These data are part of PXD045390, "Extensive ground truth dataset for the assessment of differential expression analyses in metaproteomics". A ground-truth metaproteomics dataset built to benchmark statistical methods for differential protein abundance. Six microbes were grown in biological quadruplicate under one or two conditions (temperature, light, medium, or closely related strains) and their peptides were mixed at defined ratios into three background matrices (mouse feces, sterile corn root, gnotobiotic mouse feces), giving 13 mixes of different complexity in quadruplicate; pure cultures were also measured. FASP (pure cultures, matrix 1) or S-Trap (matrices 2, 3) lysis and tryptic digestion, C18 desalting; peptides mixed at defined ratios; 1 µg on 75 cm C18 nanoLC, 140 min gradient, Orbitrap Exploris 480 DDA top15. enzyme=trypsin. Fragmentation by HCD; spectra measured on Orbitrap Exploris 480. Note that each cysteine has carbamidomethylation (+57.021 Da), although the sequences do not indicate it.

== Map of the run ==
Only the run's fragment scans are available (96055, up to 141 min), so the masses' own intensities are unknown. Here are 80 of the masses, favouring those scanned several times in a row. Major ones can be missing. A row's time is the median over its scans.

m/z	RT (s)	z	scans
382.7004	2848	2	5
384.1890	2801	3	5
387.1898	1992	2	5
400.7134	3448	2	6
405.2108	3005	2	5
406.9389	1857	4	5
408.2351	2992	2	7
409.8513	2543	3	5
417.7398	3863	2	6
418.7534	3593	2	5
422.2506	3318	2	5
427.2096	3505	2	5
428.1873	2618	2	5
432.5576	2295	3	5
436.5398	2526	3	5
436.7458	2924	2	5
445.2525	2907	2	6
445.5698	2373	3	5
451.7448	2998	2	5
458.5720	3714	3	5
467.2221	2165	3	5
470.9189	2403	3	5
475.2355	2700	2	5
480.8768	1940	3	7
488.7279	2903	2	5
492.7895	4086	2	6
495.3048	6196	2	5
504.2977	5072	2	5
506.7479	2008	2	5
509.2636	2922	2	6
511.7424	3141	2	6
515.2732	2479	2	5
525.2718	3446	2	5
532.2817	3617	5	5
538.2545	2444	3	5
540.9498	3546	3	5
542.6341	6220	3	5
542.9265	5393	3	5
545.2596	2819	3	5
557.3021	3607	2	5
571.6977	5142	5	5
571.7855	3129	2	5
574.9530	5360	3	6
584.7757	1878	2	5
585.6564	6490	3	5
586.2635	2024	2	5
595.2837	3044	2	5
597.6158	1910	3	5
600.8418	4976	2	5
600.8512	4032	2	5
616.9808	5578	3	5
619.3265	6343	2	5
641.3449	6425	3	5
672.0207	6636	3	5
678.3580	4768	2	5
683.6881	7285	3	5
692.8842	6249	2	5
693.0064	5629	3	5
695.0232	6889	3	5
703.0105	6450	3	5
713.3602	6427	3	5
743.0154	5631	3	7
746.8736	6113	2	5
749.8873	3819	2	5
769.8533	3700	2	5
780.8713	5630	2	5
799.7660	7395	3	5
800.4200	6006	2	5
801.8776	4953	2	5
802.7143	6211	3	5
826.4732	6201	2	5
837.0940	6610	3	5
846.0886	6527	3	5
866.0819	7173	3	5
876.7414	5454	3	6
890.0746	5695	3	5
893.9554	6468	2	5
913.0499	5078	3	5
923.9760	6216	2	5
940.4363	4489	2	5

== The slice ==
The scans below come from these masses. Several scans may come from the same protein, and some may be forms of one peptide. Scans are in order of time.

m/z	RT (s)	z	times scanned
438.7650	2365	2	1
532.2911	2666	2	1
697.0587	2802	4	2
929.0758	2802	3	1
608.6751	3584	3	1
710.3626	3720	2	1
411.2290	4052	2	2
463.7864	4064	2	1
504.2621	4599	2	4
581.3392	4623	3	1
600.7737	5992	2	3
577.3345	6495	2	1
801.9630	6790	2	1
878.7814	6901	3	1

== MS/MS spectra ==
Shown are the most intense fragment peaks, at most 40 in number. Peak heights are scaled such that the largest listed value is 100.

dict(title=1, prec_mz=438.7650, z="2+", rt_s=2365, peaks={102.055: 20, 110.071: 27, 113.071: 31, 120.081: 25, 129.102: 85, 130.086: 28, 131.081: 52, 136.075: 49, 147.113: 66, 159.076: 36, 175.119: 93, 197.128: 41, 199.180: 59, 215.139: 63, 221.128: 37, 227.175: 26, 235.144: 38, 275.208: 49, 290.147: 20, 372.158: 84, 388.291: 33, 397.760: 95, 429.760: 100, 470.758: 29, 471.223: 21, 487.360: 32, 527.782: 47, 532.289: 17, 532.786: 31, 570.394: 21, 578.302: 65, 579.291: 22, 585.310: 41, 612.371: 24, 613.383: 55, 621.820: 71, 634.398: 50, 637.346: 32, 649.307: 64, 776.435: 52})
Peptide matches:
* ELM[+15.9949]VIKK, probability 99%
From: Transcriptional repressor NrdR (nrdR, B5ZXT9, Rhizobium leguminosarum)
Peaks accounted for: 147.113: y_1, 275.208: y_2, 388.291: y_3, 487.360: y_4, 634.398: y_5, 129.102: y_1-H2O, 130.086: y_1-NH3, 570.394: y_5-CH4SO, 372.158: b_3-H2O, 471.223: b_4-H2O, 102.055: a_1, 215.139: a_2, 429.760: precursor-H2O++

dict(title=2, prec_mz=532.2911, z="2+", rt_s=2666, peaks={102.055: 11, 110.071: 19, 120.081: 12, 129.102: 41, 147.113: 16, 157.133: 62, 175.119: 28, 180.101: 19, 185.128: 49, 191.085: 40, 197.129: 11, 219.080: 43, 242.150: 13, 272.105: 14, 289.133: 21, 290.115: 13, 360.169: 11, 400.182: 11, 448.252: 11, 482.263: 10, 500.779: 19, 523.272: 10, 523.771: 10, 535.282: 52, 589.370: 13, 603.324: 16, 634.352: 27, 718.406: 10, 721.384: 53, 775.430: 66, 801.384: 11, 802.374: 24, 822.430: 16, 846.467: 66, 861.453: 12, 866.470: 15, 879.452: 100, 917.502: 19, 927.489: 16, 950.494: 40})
Peptide matches:
* LAGTSVSSVSR, probability 99%
From: LacI family transcriptional regulator (RL0652, Q1MLK7, Rhizobium johnstonii)
Peaks accounted for: 175.119: y_1, 448.252: y_4, 535.282: y_5, 634.352: y_6, 721.384: y_7, 822.430: y_8, 879.452: y_9, 950.494: y_10, 185.128: b_2, 242.150: b_3, 157.133: a_2
Apparently also in the isolation window: M[+15.9949]AAGETTVIR (2+), giving 219.080: b_2, 290.115: b_3, 589.370: y_5, 718.406: y_6, 775.430: y_7, 846.467: y_8, 917.502: y_9

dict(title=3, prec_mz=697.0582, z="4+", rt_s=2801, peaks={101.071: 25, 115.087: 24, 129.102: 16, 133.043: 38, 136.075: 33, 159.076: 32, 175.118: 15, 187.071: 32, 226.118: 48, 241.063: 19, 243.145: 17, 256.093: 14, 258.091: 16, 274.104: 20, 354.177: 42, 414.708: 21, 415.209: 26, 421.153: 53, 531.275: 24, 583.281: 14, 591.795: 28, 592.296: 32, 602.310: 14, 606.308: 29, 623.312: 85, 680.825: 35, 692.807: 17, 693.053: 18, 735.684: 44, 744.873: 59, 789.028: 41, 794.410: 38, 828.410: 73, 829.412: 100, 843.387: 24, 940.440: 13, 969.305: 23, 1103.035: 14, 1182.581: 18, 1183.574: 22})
Peptide matches:
* CPYCGSEDTQVKDSRPAEDNTSIR, probability 90%
From: Transcriptional repressor NrdR (nrdR, B5ZXT9, Rhizobium leguminosarum)
Peaks accounted for: 175.118: y_1, 623.312: y_11++, 680.825: y_12++, 744.873: y_13++, 794.410: y_14++, 606.308: y_16+++, 735.684: y_20+++, 789.028: y_21+++, 843.387: y_22+++, 258.091: b_2, 421.153: b_3, 969.305: b_8, 133.043: a_1, 692.807: precursor-NH3++++, 256.093: int GSE-H2O, 274.104: int GSE, 101.071: immonium Q, 136.075: immonium Y, 693.053: precursor-NH3++++ M+1

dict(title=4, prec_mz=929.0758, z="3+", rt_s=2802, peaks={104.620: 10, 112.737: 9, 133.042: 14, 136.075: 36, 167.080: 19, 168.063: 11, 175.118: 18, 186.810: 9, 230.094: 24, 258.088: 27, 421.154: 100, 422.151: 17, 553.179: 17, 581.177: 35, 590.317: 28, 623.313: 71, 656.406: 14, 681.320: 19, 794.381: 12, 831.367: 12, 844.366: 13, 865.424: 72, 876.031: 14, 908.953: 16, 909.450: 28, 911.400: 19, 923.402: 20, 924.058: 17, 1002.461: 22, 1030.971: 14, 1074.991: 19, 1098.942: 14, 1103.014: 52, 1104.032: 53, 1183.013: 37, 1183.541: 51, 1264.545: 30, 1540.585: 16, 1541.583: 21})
The same neutral mass as scan 3, at another charge and at about the same time. Recurring here: that scan's b_2, b_3, y_1 and y_11++.
Peptide matches:
* CPYCGSEDTQVKDSRPAEDNTSIR, probability 90%
From: Transcriptional repressor NrdR (nrdR, B5ZXT9, Rhizobium leguminosarum)
Peaks accounted for: 175.118: y_1, 590.317: y_5, 1002.461: y_9, 623.313: y_11++, 908.953: y_16++, 1030.971: y_18++, 1103.014: y_20++, 1183.013: y_21++, 1264.545: y_22++, 258.088: b_2, 421.154: b_3, 581.177: b_4, 1540.585: b_13, 133.042: a_1, 230.094: a_2, 923.402: precursor-NH3+++, 136.075: immonium Y, 909.450: y_16++ M+1, 1541.583: b_13 M+1

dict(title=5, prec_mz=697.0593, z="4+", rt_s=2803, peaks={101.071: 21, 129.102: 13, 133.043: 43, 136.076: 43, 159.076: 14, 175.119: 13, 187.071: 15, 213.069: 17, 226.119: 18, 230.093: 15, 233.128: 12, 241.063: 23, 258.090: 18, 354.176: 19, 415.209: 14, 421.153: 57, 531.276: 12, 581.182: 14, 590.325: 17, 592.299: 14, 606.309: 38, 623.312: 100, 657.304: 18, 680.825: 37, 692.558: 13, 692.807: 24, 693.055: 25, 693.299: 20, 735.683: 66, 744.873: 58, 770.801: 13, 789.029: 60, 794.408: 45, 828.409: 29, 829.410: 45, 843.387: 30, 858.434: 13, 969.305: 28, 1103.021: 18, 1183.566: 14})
The same neutral mass as scan 4, in a different charge state and at about the same time. Shared peaks include that scan's b_2, b_3, b_4, y_1, y_5, y_11++ and y_20++.
Peptide matches:
* CPYCGSEDTQVKDSRPAEDNTSIR, probability 90%
From: Transcriptional repressor NrdR (nrdR, B5ZXT9, Rhizobium leguminosarum)
Peaks accounted for: 175.119: y_1, 590.325: y_5, 623.312: y_11++, 680.825: y_12++, 744.873: y_13++, 794.408: y_14++, 858.434: y_15++, 606.309: y_16+++, 1103.021: y_20++, 735.683: y_20+++, 789.029: y_21+++, 843.387: y_22+++, 258.090: b_2, 421.153: b_3, 581.182: b_4, 969.305: b_8, 770.801: b_13++, 133.043: a_1, 230.093: a_2, 692.558: precursor-H2O++++, 692.807: precursor-NH3++++, 101.071: immonium Q, 136.076: immonium Y, 693.055: precursor-NH3++++ M+1

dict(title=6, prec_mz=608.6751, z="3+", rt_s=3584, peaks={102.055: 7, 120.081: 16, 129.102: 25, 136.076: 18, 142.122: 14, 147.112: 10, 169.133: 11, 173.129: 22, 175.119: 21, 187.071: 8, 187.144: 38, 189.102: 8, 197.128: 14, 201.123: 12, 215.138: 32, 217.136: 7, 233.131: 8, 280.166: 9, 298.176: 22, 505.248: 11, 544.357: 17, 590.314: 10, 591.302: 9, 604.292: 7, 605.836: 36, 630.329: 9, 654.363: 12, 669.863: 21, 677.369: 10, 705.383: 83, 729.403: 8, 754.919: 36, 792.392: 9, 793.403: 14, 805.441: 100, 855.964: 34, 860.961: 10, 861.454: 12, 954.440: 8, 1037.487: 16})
Peptide matches:
* LTTVAQPIRDVGQQAAR, probability 99%
From: LacI family transcriptional regulator (RL0652, Q1MLK7, Rhizobium johnstonii)
Peaks accounted for: 175.119: y_1, 630.329: y_6, 729.403: y_7, 605.836: y_11++, 669.863: y_12++, 705.383: y_13++, 754.919: y_14++, 805.441: y_15++, 855.964: y_16++, 215.138: b_2, 197.128: b_2-H2O, 298.176: b_3-H2O, 187.144: a_2, 173.129: int TV-CO, 201.123: int TV

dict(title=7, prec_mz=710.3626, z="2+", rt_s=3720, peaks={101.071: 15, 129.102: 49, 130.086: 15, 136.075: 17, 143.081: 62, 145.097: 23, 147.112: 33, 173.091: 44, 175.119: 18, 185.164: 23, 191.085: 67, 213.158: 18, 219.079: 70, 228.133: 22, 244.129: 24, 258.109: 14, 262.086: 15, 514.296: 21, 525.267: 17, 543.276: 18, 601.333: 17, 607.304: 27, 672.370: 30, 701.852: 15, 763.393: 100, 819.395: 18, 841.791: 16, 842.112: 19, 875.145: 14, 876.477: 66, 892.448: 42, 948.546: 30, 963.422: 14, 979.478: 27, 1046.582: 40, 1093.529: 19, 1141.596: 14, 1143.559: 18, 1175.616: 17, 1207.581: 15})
Peptide matches:
* VLNNSGYASPELR, probability 99%
From: LacI family transcriptional regulator (RL0652, Q1MLK7, Rhizobium johnstonii)
Peaks accounted for: 175.119: y_1, 514.296: y_4, 601.333: y_5, 672.370: y_6, 892.448: y_8, 979.478: y_9, 1093.529: y_10, 1207.581: y_11, 213.158: b_2, 819.395: b_8, 185.164: a_2, 701.852: precursor-NH3++, 136.075: immonium Y

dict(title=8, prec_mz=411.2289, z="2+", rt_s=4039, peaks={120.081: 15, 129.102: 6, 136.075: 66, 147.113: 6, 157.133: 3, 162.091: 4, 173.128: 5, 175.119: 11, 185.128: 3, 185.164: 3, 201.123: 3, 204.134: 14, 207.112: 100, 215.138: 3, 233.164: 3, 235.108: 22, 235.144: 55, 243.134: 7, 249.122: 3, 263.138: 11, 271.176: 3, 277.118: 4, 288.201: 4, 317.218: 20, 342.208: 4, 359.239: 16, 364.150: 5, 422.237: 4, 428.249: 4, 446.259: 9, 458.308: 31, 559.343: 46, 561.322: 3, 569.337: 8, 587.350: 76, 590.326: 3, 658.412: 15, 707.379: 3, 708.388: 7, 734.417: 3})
Peptide matches:
* SFEVALR, probability 99%
From: Transcriptional repressor NrdR (nrdR, B5ZXT9, Rhizobium leguminosarum)
Peaks accounted for: 175.119: y_1, 288.201: y_2, 359.239: y_3, 458.308: y_4, 587.350: y_5, 734.417: y_6, 235.108: b_2, 364.150: b_3, 271.176: y_2-NH3, 569.337: y_5-H2O, 207.112: a_2, 157.133: int AL-CO, 185.128: int AL, 249.122: int FE-CO, 277.118: int FE, 120.081: immonium F
Apparently also in the isolation window: YVIELGK (2+), giving 147.113: y_1, 204.134: y_2, 263.138: b_2, 317.218: y_3, 446.259: y_4, 559.343: y_5, 658.412: y_6

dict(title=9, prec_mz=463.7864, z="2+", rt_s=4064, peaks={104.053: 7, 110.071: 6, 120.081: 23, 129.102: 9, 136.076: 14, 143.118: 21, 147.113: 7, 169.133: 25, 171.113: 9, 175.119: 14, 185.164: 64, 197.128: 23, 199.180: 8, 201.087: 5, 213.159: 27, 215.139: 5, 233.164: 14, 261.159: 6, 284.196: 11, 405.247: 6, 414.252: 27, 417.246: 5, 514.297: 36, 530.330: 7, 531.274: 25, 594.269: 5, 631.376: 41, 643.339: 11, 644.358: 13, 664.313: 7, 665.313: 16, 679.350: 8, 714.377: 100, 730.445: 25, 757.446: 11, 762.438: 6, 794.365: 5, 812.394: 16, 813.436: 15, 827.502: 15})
Peptide matches:
* VPVTLIER, probability 99%
From: LacI family transcriptional regulator (RL0652, Q1MLK7, Rhizobium johnstonii)
Peaks accounted for: 175.119: y_1, 417.246: y_3, 530.330: y_4, 631.376: y_5, 730.445: y_6, 827.502: y_7, 414.252: y_7++, 197.128: b_2, 405.247: y_7-H2O++, 169.133: a_2

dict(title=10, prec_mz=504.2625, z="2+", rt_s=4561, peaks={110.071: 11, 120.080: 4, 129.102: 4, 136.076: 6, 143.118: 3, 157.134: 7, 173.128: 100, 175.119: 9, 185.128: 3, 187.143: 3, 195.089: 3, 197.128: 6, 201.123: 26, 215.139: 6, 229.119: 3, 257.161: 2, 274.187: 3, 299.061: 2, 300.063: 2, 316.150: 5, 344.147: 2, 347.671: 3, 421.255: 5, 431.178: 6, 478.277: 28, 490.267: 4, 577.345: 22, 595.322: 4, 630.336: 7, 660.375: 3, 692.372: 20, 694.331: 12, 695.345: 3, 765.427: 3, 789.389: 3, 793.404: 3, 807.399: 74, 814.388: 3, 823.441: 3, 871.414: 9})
Peptide matches:
* SLDDVGFVR, probability 99%
From: Transcriptional repressor NrdR (nrdR, B5ZXT9, Rhizobium leguminosarum)
Peaks accounted for: 175.119: y_1, 274.187: y_2, 421.255: y_3, 478.277: y_4, 577.345: y_5, 692.372: y_6, 807.399: y_7, 201.123: b_2, 316.150: b_3, 431.178: b_4, 257.161: y_2-NH3, 789.389: y_7-H2O, 173.128: a_2, 229.119: int LD, 344.147: int LDD, 120.080: immonium F

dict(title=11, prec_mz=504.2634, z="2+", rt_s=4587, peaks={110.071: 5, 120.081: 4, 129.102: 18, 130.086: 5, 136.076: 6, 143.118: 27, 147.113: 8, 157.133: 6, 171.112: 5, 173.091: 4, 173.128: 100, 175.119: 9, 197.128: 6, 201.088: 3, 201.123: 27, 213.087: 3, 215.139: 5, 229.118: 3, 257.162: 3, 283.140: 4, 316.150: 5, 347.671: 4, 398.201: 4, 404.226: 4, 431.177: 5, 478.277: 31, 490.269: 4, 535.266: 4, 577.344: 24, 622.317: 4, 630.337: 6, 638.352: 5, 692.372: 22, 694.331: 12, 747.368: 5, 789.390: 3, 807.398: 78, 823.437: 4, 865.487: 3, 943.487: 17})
Same precursor as scan 10 and at about the same time. Recurring here: that scan's b_2, b_3, b_4, y_1, y_4, y_5, y_6 and y_7.
Peptide matches:
* SLDDVGFVR, probability 99%
From: Transcriptional repressor NrdR (nrdR, B5ZXT9, Rhizobium leguminosarum)
Peaks accounted for: 175.119: y_1, 478.277: y_4, 577.344: y_5, 692.372: y_6, 807.398: y_7, 201.123: b_2, 316.150: b_3, 431.177: b_4, 257.162: y_2-NH3, 404.226: y_3-NH3, 789.390: y_7-H2O, 173.128: a_2, 229.118: int LD, 120.081: immonium F

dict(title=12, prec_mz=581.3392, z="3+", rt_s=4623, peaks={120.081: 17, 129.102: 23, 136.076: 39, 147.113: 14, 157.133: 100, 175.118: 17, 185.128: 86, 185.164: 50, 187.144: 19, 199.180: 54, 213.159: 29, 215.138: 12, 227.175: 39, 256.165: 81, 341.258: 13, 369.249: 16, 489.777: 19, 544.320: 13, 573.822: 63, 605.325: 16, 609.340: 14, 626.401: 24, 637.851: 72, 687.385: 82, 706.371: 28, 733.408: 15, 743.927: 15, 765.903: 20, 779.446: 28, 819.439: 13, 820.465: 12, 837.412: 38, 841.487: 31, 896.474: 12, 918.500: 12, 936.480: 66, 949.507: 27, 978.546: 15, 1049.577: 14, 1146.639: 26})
Peptide matches:
* AIAIVGAPAHSQPIQLR, probability 99%
From: LacI family transcriptional regulator (RL0652, Q1MLK7, Rhizobium johnstonii)
Peaks accounted for: 175.118: y_1, 626.401: y_5, 841.487: y_7, 978.546: y_8, 489.777: y_8++, 1049.577: y_9, 1146.639: y_10, 573.822: y_10++, 609.340: y_11++, 637.851: y_12++, 687.385: y_13++, 743.927: y_14++, 779.446: y_15++, 185.128: b_2, 256.165: b_3, 369.249: b_4, 157.133: a_2, 185.164: int IV-CO, 213.159: int IV
Apparently also in the isolation window: LIVMTGLSGSGK (2+), giving 147.113: y_1, 227.175: b_2, 605.325: y_7, 706.371: y_8, 837.412: y_9, 936.480: y_10

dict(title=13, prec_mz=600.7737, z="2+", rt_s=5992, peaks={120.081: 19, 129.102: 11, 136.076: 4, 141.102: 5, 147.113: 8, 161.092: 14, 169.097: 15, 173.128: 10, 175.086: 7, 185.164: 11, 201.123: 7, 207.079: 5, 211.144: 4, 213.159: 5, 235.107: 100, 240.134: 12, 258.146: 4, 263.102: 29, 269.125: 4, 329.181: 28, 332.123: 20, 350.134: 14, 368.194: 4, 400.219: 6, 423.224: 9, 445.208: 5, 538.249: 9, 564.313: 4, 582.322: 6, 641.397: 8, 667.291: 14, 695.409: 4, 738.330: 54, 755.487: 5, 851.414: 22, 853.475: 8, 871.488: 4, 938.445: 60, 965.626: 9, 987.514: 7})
Peptide matches:
* DFSLAEDFEK, probability 99%
From: Transcriptional repressor NrdR (nrdR, B5ZXT9, Rhizobium leguminosarum)
Peaks accounted for: 147.113: y_1, 423.224: y_3, 538.249: y_4, 667.291: y_5, 738.330: y_6, 851.414: y_7, 938.445: y_8, 263.102: b_2, 350.134: b_3, 129.102: y_1-H2O, 258.146: y_2-H2O, 332.123: b_3-H2O, 445.208: b_4-H2O, 235.107: a_2, 173.128: int SL-CO, 201.123: int SL, 120.081: immonium F

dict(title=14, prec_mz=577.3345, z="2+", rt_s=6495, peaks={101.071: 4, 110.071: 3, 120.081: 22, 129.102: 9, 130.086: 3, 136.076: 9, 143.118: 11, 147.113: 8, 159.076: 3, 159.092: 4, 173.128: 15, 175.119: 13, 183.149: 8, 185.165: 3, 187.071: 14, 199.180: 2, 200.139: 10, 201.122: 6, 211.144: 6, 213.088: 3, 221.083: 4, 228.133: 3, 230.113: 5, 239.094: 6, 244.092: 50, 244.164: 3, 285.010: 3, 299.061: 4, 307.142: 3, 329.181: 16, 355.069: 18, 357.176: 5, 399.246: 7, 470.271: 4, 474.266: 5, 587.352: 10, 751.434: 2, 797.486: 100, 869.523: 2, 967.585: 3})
Peptide matches:
* DAGIPIIAIDR, probability 99%
From: LacI family transcriptional regulator (RL0652, Q1MLK7, Rhizobium johnstonii)
Peaks accounted for: 175.119: y_1, 474.266: y_4, 587.352: y_5, 797.486: y_7, 399.246: y_7++, 967.585: y_9, 187.071: b_2, 244.092: b_3, 357.176: b_4, 751.434: b_8, 159.076: a_2, 329.181: a_4, 183.149: int IP-CO, 211.144: int IP

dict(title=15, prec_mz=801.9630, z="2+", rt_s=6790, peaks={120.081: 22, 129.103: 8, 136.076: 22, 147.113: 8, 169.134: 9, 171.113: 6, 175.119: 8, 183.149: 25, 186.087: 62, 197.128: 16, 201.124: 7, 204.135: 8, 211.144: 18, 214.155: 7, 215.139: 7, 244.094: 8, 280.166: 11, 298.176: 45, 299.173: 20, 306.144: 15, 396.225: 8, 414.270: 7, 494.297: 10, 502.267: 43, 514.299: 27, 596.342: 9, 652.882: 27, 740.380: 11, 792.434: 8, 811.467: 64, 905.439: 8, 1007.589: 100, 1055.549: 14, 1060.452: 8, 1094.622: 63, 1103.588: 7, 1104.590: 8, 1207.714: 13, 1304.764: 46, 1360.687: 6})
Peptide matches:
* ANLPISPVPSIPEIR, probability 99%
From: Methyltransferase (RL2497, Q1MGD8, Rhizobium johnstonii)
Peaks accounted for: 175.119: y_1, 514.299: y_4, 811.467: y_7, 1007.589: y_9, 1094.622: y_10, 1207.714: y_11, 1304.764: y_12, 652.882: y_12++, 186.087: b_2, 299.173: b_3, 396.225: b_4, 596.342: b_6, 169.134: int PV-CO, 183.149: int LP-CO, 197.128: int PV, 201.124: int IS, 211.144: int LP, 280.166: int PIS-H2O, 298.176: int PIS, 494.297: int PISPV

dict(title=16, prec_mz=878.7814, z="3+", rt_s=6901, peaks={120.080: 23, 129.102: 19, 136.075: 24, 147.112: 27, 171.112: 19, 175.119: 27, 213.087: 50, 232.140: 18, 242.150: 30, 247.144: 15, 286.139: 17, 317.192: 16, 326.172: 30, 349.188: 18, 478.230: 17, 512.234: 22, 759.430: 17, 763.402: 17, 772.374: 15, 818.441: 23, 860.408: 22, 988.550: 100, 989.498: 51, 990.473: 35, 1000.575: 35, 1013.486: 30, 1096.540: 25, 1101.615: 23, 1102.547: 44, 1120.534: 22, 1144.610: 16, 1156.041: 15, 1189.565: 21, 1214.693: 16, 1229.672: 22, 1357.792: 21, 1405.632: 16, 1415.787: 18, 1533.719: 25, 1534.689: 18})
Peptide matches:
* RLESSGETEISSEQIGLQVLEAMK, probability 90%
From: Transcriptional repressor NrdR (nrdR, B5ZXT9, Rhizobium leguminosarum)
Peaks accounted for: 147.112: y_1, 349.188: y_3, 478.230: y_4, 818.441: y_7, 988.550: y_9, 1101.615: y_10, 1229.672: y_11, 860.408: b_8, 1102.547: b_10, 1189.565: b_11, 1405.632: b_13, 1533.719: b_14, 129.102: y_1-H2O

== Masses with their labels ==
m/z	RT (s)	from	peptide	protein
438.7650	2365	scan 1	ELM[+15.9949]VIKK	nrdR
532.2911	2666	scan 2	LAGTSVSSVSR	LacI family transcriptional regulator (Q1MLK7)
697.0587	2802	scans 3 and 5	CPYCGSEDTQVKDSRPAEDNTSIR	nrdR
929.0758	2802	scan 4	CPYCGSEDTQVKDSRPAEDNTSIR	nrdR
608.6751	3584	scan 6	LTTVAQPIRDVGQQAAR	LacI family transcriptional regulator (Q1MLK7)
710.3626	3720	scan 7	VLNNSGYASPELR	LacI family transcriptional regulator (Q1MLK7)
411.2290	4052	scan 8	SFEVALR	nrdR
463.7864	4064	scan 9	VPVTLIER	LacI family transcriptional regulator (Q1MLK7)
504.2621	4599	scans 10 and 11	SLDDVGFVR	nrdR
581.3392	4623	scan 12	AIAIVGAPAHSQPIQLR	LacI family transcriptional regulator (Q1MLK7)
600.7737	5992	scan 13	DFSLAEDFEK	nrdR
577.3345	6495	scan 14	DAGIPIIAIDR	LacI family transcriptional regulator (Q1MLK7)
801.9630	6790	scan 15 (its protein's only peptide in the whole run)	ANLPISPVPSIPEIR	Methyltransferase (Q1MGD8) (rests on one peptide)
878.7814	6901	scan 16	RLESSGETEISSEQIGLQVLEAMK	nrdR

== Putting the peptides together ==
- Scans 1, 3, 4, 5, 8, 10, 11, 13 and 16: 6 peptides of Transcriptional repressor NrdR (nrdR, B5ZXT9, Rhizobium leguminosarum). These scans cover residues 3-26, 48-54, 69-75, 94-126 and 133-142 of its 158 residues.
- Scans 2, 6, 7, 9, 12 and 14: 6 peptides of LacI family transcriptional regulator (RL0652, Q1MLK7, Rhizobium johnstonii). These scans cover residues 11-34, 137-147, 179-195, 285-301 and 324-331 of its 343 residues.